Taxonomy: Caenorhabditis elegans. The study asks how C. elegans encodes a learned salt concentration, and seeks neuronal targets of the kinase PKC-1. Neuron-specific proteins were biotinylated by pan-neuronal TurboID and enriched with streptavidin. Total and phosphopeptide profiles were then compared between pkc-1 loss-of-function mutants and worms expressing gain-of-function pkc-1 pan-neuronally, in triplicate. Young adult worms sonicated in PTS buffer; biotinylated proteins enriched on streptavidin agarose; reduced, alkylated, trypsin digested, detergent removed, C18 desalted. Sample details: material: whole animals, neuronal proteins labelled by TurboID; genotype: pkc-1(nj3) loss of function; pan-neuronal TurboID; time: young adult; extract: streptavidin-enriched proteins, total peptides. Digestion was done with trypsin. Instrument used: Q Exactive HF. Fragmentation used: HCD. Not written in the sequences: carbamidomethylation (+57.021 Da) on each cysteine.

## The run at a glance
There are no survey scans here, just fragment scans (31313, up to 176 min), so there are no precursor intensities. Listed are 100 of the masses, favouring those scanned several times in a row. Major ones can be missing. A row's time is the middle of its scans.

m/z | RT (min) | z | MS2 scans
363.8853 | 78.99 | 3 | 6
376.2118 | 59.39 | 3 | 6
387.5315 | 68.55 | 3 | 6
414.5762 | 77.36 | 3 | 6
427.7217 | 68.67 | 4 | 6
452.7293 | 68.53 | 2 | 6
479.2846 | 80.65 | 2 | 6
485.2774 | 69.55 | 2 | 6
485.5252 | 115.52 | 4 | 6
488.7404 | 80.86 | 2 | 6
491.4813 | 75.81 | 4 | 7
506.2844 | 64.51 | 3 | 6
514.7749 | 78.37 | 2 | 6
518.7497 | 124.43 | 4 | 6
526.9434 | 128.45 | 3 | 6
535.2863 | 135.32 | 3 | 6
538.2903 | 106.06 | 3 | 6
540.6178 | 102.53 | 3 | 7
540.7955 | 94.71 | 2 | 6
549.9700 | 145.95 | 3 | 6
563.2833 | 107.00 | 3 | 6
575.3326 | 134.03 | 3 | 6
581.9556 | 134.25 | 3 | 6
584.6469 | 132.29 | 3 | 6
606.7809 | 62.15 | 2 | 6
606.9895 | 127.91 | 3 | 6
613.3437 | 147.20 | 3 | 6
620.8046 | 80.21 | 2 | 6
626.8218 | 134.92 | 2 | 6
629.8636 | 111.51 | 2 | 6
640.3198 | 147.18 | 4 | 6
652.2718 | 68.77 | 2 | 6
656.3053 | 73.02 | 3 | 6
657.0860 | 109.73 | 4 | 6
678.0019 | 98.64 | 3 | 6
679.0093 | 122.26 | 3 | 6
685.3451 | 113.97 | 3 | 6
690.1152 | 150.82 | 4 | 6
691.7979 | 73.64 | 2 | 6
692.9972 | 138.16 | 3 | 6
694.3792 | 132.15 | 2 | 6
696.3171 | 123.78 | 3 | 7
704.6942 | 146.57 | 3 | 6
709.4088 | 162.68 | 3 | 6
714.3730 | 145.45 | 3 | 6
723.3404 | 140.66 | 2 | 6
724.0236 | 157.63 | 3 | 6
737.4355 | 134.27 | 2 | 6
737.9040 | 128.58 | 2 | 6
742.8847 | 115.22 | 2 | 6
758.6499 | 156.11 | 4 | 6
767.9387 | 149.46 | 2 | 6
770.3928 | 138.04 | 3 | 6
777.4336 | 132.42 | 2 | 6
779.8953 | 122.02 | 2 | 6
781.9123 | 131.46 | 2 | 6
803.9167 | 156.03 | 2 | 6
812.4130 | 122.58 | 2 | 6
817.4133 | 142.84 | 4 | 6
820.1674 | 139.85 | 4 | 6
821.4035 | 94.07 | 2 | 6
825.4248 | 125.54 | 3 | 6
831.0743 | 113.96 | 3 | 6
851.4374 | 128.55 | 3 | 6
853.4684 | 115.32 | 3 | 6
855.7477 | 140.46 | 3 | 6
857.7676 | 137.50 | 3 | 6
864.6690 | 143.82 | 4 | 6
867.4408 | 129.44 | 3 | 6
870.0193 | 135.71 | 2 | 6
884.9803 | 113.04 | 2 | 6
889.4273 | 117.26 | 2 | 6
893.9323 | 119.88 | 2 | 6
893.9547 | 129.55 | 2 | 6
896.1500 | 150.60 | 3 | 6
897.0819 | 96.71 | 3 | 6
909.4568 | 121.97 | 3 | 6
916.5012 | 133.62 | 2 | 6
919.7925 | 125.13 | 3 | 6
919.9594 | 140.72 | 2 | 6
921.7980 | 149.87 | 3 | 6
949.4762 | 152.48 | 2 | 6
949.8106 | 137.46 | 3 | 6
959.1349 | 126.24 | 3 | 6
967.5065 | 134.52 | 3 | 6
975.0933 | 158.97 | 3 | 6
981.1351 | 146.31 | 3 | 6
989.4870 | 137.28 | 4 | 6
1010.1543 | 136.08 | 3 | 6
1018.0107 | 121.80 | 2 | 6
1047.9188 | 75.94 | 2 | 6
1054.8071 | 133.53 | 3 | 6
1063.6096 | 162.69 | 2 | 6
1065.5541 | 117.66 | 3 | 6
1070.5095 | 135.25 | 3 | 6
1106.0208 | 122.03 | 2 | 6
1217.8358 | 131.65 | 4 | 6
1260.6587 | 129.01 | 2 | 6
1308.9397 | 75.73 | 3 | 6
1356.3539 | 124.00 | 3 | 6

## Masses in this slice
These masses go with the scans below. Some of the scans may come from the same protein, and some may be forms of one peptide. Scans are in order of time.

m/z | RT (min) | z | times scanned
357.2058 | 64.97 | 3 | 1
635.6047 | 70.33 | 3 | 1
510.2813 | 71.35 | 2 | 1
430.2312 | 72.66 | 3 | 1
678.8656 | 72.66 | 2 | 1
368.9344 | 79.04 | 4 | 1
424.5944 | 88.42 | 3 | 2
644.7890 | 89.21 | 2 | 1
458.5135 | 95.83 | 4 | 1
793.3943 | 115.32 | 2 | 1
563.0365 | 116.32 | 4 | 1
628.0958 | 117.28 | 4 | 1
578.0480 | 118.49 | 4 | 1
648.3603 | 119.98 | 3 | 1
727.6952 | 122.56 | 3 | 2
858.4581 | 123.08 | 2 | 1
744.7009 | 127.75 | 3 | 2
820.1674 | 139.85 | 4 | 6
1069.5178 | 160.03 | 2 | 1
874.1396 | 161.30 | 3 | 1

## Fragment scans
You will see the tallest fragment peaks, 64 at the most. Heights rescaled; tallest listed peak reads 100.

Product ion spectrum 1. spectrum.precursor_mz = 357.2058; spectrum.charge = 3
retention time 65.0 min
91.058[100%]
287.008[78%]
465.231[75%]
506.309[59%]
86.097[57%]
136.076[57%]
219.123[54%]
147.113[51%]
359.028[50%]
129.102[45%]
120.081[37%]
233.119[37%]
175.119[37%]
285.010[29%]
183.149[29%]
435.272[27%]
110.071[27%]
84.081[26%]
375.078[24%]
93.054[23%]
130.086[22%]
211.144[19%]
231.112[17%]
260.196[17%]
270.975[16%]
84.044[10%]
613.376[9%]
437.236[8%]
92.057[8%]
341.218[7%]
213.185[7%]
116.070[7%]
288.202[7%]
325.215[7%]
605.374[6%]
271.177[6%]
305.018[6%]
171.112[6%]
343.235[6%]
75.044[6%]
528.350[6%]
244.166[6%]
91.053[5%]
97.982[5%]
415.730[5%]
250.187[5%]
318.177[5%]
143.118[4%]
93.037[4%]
Fragment assignments: b4 (465.231), y4 (506.309), immonium L/I (86.097), immonium F (120.081), b4^2 (233.119), y1 (175.119), y3 (435.272), immonium H (110.071), a4 (437.236), y2 (288.202), y5 (605.374), y2-NH3 (271.177), b6^2 (318.177)
Likeliest peptide: NRGHVAFIR
Probability correct: 99%
Source protein: Small ribosomal subunit protein eS26 (rps-26, O45499)

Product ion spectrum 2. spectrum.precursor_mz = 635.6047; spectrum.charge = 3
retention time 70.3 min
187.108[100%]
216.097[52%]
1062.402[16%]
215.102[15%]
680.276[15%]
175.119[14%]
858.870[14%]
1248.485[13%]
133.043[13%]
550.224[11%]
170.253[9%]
Fragment assignments: a2 (187.108), internal SQ (216.097), y8 (1062.402), b2 (215.102), y10-NH3^2 (680.276), y9 (1248.485), immonium C(cam) (133.043), y4 (550.224)
Likeliest peptide: DVSQVQWCQSHCQDK
Probability correct: 90%
Source protein: ZP domain-containing protein (CELE_F52E1.14, Q2PJ97)

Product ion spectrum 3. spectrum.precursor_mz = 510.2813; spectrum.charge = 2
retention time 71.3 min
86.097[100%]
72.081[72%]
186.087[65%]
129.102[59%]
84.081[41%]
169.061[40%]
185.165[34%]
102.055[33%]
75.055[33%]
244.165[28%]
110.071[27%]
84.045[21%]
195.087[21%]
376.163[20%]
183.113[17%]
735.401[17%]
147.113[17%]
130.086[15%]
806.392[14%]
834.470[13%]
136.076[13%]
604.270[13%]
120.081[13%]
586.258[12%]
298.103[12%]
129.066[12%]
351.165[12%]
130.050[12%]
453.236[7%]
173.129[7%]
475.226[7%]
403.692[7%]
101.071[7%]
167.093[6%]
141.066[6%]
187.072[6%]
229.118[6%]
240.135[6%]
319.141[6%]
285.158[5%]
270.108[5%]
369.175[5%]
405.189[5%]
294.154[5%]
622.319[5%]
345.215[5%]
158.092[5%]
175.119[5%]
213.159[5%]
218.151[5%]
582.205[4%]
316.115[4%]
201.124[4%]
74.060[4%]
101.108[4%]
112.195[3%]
Fragment assignments: immonium L/I (86.097), immonium V (72.081), b2 (186.087), y1-H2O (129.102), immonium K-NH3 (84.081), b2-NH3 (169.061), internal VL-CO (185.165), y2 (244.165), immonium Q-NH3 (84.045), y6 (735.401), y1 (147.113), y1-NH3 (130.086), y7 (834.470), immonium Y (136.076), immonium Q (101.071), b3 (285.158), y5 (622.319), y3 (345.215), a2 (158.092), internal VL (213.159), immonium T (74.060), immonium K (101.108)
Likeliest peptide: GQVLNYTPK
Probability correct: 99%
Source protein: Succinate dehydrogenase [ubiquinone] flavoprotein subunit, mitochondrial (sdha-1, Q09508)

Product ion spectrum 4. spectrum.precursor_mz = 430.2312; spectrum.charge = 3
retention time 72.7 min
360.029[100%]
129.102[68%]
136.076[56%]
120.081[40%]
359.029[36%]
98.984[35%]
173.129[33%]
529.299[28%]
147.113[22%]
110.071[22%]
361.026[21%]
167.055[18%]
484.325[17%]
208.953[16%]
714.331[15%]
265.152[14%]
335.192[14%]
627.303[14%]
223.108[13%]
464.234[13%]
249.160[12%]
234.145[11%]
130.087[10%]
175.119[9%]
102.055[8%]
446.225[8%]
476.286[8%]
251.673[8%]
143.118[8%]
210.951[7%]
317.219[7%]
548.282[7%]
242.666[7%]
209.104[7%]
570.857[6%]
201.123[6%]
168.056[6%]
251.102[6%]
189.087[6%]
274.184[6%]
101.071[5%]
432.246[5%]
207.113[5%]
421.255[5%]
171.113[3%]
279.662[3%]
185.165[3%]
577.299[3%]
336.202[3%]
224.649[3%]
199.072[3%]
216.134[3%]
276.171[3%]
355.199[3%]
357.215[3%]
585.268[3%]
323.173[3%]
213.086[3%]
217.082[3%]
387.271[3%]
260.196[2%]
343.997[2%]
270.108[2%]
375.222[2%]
Fragment assignments: y1-H2O (129.102), immonium Y (136.076), immonium F (120.081), y1 (147.113), y6 (714.331), y3 (335.192), y5 (627.303), y4 (464.234), y2 (234.145), y1-NH3 (130.087), immonium E (102.055), y4-H2O (446.225), b4 (476.286), y2-H2O (216.134), b2 (276.171)
Likeliest peptide: FKTVVSYETSK
Probability correct: 99%
Source protein: F-ATPase gamma subunit (CELE_Y69A2AR.18, Q95XJ0)

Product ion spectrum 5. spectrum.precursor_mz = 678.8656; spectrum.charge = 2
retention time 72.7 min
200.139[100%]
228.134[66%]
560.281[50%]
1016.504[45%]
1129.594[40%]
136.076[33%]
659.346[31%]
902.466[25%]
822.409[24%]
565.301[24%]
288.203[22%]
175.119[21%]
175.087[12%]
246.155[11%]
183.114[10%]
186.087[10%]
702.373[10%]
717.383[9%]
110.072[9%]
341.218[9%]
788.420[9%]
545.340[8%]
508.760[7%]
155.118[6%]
Fragment assignments: a2 (200.139), b2 (228.134), y9 (1016.504), y10 (1129.594), y8 (902.466), y10^2 (565.301), y2 (288.203), y1 (175.119), internal NA (186.087), y6 (717.383), b3 (341.218), y7 (788.420), y4 (545.340), y9^2 (508.760)
Likeliest peptide: NILNNAGDKEIR
Probability correct: 99%
Source protein: F-ATPase gamma subunit (CELE_Y69A2AR.18, Q95XJ0)

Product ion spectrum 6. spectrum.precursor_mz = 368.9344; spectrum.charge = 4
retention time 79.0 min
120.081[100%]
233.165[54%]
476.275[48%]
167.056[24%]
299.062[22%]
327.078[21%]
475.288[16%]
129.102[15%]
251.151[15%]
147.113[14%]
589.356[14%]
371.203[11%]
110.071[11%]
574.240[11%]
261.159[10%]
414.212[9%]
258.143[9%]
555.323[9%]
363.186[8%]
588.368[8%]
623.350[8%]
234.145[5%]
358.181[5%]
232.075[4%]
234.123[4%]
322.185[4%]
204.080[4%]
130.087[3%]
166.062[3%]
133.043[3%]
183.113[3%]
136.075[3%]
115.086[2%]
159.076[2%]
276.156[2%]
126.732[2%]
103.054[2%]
Fragment assignments: y1-H2O (129.102), b2 (251.151), y1 (147.113), y3 (371.203), immonium H (110.071), b4 (574.240), b3 (414.212), y5 (555.323), y2 (234.145), y6^2 (358.181), y1-NH3 (130.087), immonium C(cam) (133.043), immonium Y (136.075)
Likeliest peptide: LHYCIACAIHSK
Probability correct: 99%
Source protein: Small ribosomal subunit protein eS26 (rps-26, O45499)

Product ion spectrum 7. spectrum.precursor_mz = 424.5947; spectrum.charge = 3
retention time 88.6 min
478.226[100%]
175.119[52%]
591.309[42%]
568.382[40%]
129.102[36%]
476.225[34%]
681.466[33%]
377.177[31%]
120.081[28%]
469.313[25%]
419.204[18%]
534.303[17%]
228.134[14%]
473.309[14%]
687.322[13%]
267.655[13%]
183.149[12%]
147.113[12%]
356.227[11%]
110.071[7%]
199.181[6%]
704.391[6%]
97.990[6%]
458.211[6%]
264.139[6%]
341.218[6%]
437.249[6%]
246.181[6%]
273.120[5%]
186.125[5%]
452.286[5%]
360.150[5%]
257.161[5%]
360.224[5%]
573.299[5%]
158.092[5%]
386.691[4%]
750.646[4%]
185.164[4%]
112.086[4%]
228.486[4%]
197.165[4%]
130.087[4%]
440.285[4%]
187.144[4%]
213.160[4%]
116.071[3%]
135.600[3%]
Fragment assignments: y4 (478.226), y1 (175.119), y5 (591.309), b5 (568.382), b6 (681.466), y3 (377.177), b2-H2O^2 (120.081), b4 (469.313), internal QV (228.134), b3 (356.227), y6 (704.391), internal QVL (341.218), y2-NH3 (273.120), b4-NH3 (452.286), y3-NH3 (360.150), b2 (257.161), y5-H2O (573.299), y1-NH3 (158.092), internal VL-CO (185.164), immonium R-NH3 (112.086), internal QVLV (440.285), internal VL (213.160)
Likeliest peptide: KQVLVLITSDR
Probability correct: 99%
Source protein: F-ATPase gamma subunit (CELE_Y69A2AR.18, Q95XJ0)

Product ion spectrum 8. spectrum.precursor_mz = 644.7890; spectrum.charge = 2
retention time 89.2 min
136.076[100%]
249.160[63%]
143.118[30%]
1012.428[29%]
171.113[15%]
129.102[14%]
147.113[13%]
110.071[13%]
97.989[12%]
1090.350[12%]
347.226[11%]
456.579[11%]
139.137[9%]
Fragment assignments: immonium Y (136.076), a2 (249.160), y9 (1012.428), y1-H2O (129.102), y1 (147.113), y3 (347.226)
Likeliest peptide: LYGDCMAMVTK
Probability correct: 90%
Source protein: DUF19 domain-containing protein (spig-11, H2L0C8)

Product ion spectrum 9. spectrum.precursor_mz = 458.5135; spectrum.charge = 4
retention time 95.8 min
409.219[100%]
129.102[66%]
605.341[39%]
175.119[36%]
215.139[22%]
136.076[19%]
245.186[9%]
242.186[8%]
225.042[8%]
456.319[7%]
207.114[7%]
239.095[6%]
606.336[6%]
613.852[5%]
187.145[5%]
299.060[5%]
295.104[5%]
Fragment assignments: y3 (409.219), y5 (605.341), y1 (175.119), internal LT (215.139), immonium Y (136.076), b2 (242.186), b4 (456.319), b11^2 (613.852), internal LT-CO (187.145)
Likeliest peptide: LKLTLEEGKVDPVAYR
Probability correct: 90%
Source protein: Probable glutamine--tRNA ligase (qars-1, O62431)

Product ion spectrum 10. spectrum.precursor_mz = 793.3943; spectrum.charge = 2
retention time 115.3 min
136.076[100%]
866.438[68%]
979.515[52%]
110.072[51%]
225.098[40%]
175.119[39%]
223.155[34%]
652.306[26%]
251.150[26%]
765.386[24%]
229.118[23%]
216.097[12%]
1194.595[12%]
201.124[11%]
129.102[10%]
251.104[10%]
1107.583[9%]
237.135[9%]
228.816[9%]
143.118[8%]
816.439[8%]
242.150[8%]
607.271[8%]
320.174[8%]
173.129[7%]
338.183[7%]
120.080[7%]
Fragment assignments: immonium Y (136.076), y7 (866.438), y8 (979.515), y1 (175.119), y5 (652.306), y6 (765.386), b2 (229.118), internal SQ (216.097), y10 (1194.595), a2 (201.124), internal YS (251.104), y9 (1107.583), internal QL (242.150), b5 (607.271), immonium F (120.080)
Likeliest peptide: IDYSQLTLNTFDR
Probability correct: 99%
Source protein: BAI1-associated protein 3 (CELE_F54G2.1, A0A4V0IJX7)

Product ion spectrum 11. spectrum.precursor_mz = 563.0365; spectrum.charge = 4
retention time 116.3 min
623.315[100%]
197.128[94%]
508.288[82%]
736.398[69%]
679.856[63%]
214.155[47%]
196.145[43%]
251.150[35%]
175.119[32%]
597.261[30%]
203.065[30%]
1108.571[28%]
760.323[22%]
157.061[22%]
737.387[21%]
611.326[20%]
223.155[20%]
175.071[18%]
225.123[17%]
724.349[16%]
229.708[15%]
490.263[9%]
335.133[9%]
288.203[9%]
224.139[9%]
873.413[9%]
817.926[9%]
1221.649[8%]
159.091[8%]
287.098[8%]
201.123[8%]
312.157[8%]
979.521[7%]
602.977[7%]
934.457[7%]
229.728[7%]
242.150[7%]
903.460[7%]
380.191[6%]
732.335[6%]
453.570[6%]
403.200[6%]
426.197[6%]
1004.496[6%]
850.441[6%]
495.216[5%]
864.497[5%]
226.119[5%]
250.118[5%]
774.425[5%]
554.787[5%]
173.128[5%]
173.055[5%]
Fragment assignments: y5 (623.315), y4 (508.288), y6 (736.398), y11^2 (679.856), a2 (214.155), internal IH (251.150), y1 (175.119), b6-H2O (597.261), internal SD (203.065), y9 (1108.571), b7-H2O (760.323), y10^2 (611.326), internal IH-CO (223.155), internal SD-CO (175.071), b2-NH3 (225.123), y8^2 (490.263), internal GNY (335.133), y2 (288.203), b2-H2O (224.139), b8-H2O (873.413), y13^2 (817.926), y10 (1221.649), internal DGN (287.098), internal LS (201.123), y5^2 (312.157), y8 (979.521), b2 (242.150), y15^2 (903.460), internal HLE (380.191), y11^3 (453.570), b4-H2O (426.197), y17^2 (1004.496), y7 (864.497), y9^2 (554.787), internal LS-CO (173.128), internal DG (173.055)
Likeliest peptide: QLSDGNYIHLEDKLDGYLR
Probability correct: 99%
Source protein: AIP3 domain-containing protein (C14F11.4, B3WFT8)

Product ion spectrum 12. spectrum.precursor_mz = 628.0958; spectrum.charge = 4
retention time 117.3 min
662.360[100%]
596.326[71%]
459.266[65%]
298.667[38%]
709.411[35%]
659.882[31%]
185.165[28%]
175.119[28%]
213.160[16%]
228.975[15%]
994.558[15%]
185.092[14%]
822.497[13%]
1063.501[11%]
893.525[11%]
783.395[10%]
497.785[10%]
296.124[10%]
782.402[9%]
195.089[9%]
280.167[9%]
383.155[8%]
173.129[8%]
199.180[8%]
Fragment assignments: y5 (596.326), y4 (459.266), y5^2 (298.667), y6 (709.411), y12^2 (659.882), y1 (175.119), a2 (185.092), y7 (822.497), b10 (1063.501), y8 (893.525), b3-H2O (296.124), internal GH (195.089), b4-H2O (383.155)
Likeliest peptide: [-17.0265]-QTTSNLGHLQKPSIQALIHGLNR
Probability correct: 90%
Source protein: 26S proteasome non-ATPase regulatory subunit 14 (rpn-11, O76577)

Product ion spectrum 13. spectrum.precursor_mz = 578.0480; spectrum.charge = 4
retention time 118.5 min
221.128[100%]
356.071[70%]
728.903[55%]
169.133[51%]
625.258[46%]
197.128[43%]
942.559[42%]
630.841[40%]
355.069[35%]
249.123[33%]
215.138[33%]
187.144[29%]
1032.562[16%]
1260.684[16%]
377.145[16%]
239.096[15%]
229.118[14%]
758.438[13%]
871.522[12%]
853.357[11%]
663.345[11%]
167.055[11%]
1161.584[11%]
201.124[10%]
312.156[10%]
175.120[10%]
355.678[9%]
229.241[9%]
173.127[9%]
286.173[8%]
Fragment assignments: a2 (221.128), y13^2 (728.903), internal PV-CO (169.133), b5 (625.258), internal PV (197.128), y11^2 (630.841), b2 (249.123), y9 (1032.562), y11 (1260.684), internal FDN (377.145), internal ID (229.118), b7 (853.357), internal ID-CO (201.124), internal DPV (312.156)
Likeliest peptide: TFFDNIDPVVEGVEKQESKK
Probability correct: 90%
Source protein: F-ATPase gamma subunit (CELE_Y69A2AR.18, Q95XJ0)

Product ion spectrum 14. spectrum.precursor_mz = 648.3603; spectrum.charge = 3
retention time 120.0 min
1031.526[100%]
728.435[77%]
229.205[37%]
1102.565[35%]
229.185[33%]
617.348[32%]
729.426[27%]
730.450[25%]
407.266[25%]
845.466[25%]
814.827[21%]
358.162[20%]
Fragment assignments: y9 (1031.526), b7 (728.435), y10 (1102.565), y5 (617.348), y7 (845.466), internal EDI (358.162)
Likeliest peptide: VKLVSSNIAGEDIDELLK
Probability correct: 90%
Source protein: AIP3 domain-containing protein (C14F11.4, B3WFT8)

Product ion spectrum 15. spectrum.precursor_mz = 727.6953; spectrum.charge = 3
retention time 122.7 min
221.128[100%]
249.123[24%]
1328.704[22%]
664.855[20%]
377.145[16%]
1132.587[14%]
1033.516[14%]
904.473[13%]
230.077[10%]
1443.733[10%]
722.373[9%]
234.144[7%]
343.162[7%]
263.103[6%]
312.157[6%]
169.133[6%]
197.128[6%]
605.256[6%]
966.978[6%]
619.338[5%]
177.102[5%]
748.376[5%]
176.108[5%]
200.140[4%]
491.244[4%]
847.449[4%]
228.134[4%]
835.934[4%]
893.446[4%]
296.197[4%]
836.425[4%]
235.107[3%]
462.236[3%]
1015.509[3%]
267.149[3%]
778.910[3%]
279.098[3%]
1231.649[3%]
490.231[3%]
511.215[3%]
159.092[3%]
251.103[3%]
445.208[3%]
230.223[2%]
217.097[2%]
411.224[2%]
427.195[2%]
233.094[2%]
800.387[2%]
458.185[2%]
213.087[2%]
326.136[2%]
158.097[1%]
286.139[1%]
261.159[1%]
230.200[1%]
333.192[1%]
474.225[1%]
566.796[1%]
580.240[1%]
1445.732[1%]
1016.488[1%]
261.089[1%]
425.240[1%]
Relative to scan 13, this peptide measures about 128.10 Da lighter. The peaks in common include scan 13's b2. Shifted by that mass, divided by the ion's charge: that scan's y9 to 904.473 (y8 here), y11 to 1132.587 (y10 here), y11^2 to 566.796 (y10^2 here), y13^2 to 664.855 (y12^2 here).
Fragment assignments: a2 (221.128), b2 (249.123), y12 (1328.704), y12^2 (664.855), internal FDN (377.145), y10 (1132.587), y9 (1033.516), y8 (904.473), internal DN (230.077), y13 (1443.733), y13^2 (722.373), y2 (234.144), internal DNI (343.162), internal FD (263.103), internal DPV (312.157), internal PV-CO (169.133), internal PV (197.128), y17^2 (966.978), y5 (619.338), y6 (748.376), internal NI-CO (200.140), y4 (491.244), y7 (847.449), internal NI (228.134), y15^2 (835.934), y16^2 (893.446), internal PVV (296.197), internal FD-CO (235.107), y9-H2O (1015.509), y14^2 (778.910), y11 (1231.649), internal FDNI (490.231), b4 (511.215), internal DPVV (411.224), internal DNID (458.185), internal DP (213.087), internal VEG (286.139), y4-NH3 (474.225), y10^2 (566.796), y9-NH3 (1016.488), internal IDPV (425.240)
Likeliest peptide: TFFDNIDPVVEGVEKQESK
Probability correct: 99%
Source protein: F-ATPase gamma subunit (CELE_Y69A2AR.18, Q95XJ0)

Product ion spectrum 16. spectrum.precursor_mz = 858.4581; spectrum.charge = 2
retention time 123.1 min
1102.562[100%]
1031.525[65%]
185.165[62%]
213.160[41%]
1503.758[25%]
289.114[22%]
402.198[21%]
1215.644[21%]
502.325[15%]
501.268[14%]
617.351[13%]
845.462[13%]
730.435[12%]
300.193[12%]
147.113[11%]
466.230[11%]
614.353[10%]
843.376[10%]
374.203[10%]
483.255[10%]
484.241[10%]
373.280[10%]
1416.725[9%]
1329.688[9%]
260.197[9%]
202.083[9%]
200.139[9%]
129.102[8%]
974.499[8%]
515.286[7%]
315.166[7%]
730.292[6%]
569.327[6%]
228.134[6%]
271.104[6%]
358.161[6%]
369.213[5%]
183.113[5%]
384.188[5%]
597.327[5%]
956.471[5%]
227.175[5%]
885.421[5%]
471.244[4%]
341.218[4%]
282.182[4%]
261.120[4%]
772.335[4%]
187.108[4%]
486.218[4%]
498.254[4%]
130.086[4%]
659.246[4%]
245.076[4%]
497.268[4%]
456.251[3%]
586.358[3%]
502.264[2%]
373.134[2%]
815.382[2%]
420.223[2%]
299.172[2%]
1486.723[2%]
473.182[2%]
Compared with scan 14, this peptide measures about 227.16 Da lighter. Recurring here: scan 14's y5, y7, y9 and y10. Moved by the same mass: scan 14's b7 to 501.268 (b5 here).
Fragment assignments: y10 (1102.562), y9 (1031.525), a2 (185.165), b2 (213.160), y14 (1503.758), internal SSN (289.114), internal SSNI (402.198), y11 (1215.644), y4 (502.325), b5 (501.268), y5 (617.351), y7 (845.462), y6 (730.435), b3 (300.193), y1 (147.113), b6 (614.353), b5-H2O (483.255), b5-NH3 (484.241), y3 (373.280), y13 (1416.725), y12 (1329.688), y2 (260.197), internal SN (202.083), internal NI-CO (200.139), y1-H2O (129.102), y8 (974.499), internal SNI (315.166), internal NI (228.134), internal SSN-H2O (271.104), internal EDI (358.161), b4-H2O (369.213), b6-NH3 (597.327), internal LL (227.175), internal IDEL (471.244), b3-H2O (282.182), internal VS (187.108), y1-NH3 (130.086), internal ED (245.076), a6 (586.358), internal AGED (373.134), internal NIA (299.172), y14-NH3 (1486.723)
Likeliest peptide: LVSSNIAGEDIDELLK
Probability correct: 99%
Source protein: AIP3 domain-containing protein (C14F11.4, B3WFT8)

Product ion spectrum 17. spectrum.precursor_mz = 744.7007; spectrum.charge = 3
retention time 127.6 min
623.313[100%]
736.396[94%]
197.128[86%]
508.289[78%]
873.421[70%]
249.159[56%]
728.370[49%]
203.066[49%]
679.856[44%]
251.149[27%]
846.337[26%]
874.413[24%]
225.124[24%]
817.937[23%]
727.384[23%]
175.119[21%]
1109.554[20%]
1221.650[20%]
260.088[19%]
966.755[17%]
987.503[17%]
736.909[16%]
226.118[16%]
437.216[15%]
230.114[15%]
Compared with scan 11, this peptide measures about 17.04 Da lighter. The peaks in common include that scan's y1, y4, y5, y6, y10, y11^2 and y13^2.
Fragment assignments: y5 (623.313), y6 (736.396), a2 (197.128), y4 (508.289), internal SD (203.066), y11^2 (679.856), internal IH (251.149), b2 (225.124), y13^2 (817.937), y12-H2O^2 (727.384), y1 (175.119), y10 (1221.650), internal SDG (260.088)
Likeliest peptide: [-17.0265]-QLSDGNYIHLEDKLDGYLR
Probability correct: 90%
Source protein: AIP3 domain-containing protein (C14F11.4, B3WFT8)

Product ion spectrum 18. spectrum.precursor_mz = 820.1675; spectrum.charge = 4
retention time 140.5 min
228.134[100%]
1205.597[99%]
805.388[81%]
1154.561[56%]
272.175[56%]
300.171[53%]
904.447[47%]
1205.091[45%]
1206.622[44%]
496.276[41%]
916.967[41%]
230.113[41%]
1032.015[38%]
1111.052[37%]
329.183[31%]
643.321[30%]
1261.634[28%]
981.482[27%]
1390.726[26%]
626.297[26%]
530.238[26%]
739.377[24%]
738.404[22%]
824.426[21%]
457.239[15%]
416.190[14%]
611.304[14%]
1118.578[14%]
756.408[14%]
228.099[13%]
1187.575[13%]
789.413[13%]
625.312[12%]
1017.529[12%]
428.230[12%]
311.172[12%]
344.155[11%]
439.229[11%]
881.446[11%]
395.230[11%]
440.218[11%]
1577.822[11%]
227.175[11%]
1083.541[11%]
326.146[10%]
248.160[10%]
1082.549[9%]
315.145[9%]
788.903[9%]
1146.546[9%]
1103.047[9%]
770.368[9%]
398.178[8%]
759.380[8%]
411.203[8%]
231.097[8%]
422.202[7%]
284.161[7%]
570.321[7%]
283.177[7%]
Fragment assignments: nothing assigned
Likeliest peptide: unidentified

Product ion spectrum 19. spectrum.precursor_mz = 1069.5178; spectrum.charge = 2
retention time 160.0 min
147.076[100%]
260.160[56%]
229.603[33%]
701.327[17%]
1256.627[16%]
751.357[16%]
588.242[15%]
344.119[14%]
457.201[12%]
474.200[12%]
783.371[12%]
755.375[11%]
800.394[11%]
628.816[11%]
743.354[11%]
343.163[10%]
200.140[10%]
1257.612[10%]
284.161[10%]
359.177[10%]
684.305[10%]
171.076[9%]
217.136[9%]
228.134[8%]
Fragment assignments: y1 (147.076), y2 (260.160), b6 (701.327), b12 (1256.627), y7 (751.357), b5 (588.242), internal NDN (344.119), internal LNDN (457.201), b4 (474.200), b7-NH3 (783.371), b7 (800.394), internal LND (343.163), internal LN-CO (200.140), b3 (359.177), b6-NH3 (684.305), a2 (217.136), internal LN (228.134)
Likeliest peptide: MLNDNIVQSLAGMMATTSLQ
Probability correct: 90%
Source protein: 26S proteasome non-ATPase regulatory subunit 14 (rpn-11, O76577)

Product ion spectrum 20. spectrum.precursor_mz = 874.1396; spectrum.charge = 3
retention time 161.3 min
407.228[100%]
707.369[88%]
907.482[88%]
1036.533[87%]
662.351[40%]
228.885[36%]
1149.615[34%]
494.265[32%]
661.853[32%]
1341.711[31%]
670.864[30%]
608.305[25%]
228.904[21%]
Fragment assignments: y3 (407.228), y6 (707.369), y8 (907.482), y9 (1036.533), y10 (1149.615), y4 (494.265), b13-NH3 (1341.711), y5 (608.305)
Likeliest peptide: IGTIQDNIISTTTLLESIVNSPYK
Probability correct: 90%
Source protein: dTDP-D-glucose 4,6-dehydratase (bus-5, Q20697)

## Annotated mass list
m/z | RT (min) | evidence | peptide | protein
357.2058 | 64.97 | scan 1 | NRGHVAFIR | rps-26
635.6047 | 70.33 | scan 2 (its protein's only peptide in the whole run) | DVSQVQWCQSHCQDK | ZP domain-containing protein (Q2PJ97) (rests on one peptide)
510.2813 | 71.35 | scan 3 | GQVLNYTPK | sdha-1
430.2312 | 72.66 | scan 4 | FKTVVSYETSK | F-ATPase gamma subunit (Q95XJ0)
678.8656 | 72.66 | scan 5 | NILNNAGDKEIR | F-ATPase gamma subunit (Q95XJ0)
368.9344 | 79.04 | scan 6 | LHYCIACAIHSK | rps-26
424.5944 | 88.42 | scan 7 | KQVLVLITSDR | F-ATPase gamma subunit (Q95XJ0)
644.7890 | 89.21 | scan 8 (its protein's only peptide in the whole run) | LYGDCMAMVTK | spig-11 (rests on one peptide)
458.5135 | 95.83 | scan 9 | LKLTLEEGKVDPVAYR | qars-1
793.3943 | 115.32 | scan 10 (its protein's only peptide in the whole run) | IDYSQLTLNTFDR | BAI1-associated protein 3 (A0A4V0IJX7) (rests on one peptide)
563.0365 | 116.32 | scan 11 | QLSDGNYIHLEDKLDGYLR | C14F11.4
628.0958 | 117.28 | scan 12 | [-17.0265]-QTTSNLGHLQKPSIQALIHGLNR | rpn-11
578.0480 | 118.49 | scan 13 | TFFDNIDPVVEGVEKQESKK | F-ATPase gamma subunit (Q95XJ0)
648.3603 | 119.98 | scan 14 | VKLVSSNIAGEDIDELLK | C14F11.4
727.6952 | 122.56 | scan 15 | TFFDNIDPVVEGVEKQESK | F-ATPase gamma subunit (Q95XJ0)
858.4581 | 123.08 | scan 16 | LVSSNIAGEDIDELLK | C14F11.4
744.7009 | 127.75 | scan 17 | [-17.0265]-QLSDGNYIHLEDKLDGYLR | C14F11.4
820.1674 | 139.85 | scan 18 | unassigned | -
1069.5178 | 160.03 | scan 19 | MLNDNIVQSLAGMMATTSLQ | rpn-11
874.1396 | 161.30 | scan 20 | IGTIQDNIISTTTLLESIVNSPYK | bus-5

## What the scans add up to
- Scans 1 and 6: 2 peptides of Small ribosomal subunit protein eS26 (rps-26, O45499). These scans cover residues 14-22 and 71-82 of its 117 residues.
- Scans 4, 5, 7, 13 and 15: 5 peptides of F-ATPase gamma subunit (CELE_Y69A2AR.18, Q95XJ0). These scans cover residues 75-104, 120-131 and 192-202 of its 299 residues.
- Scans 11, 14, 16 and 17: 3 peptides of AIP3 domain-containing protein (C14F11.4, B3WFT8). These scans cover residues 152-169 and 187-205 of its 384 residues.
- Scans 12 and 19: 2 peptides of 26S proteasome non-ATPase regulatory subunit 14 (rpn-11, O76577). These scans cover residues 178-200 and 293-312 of its 312 residues.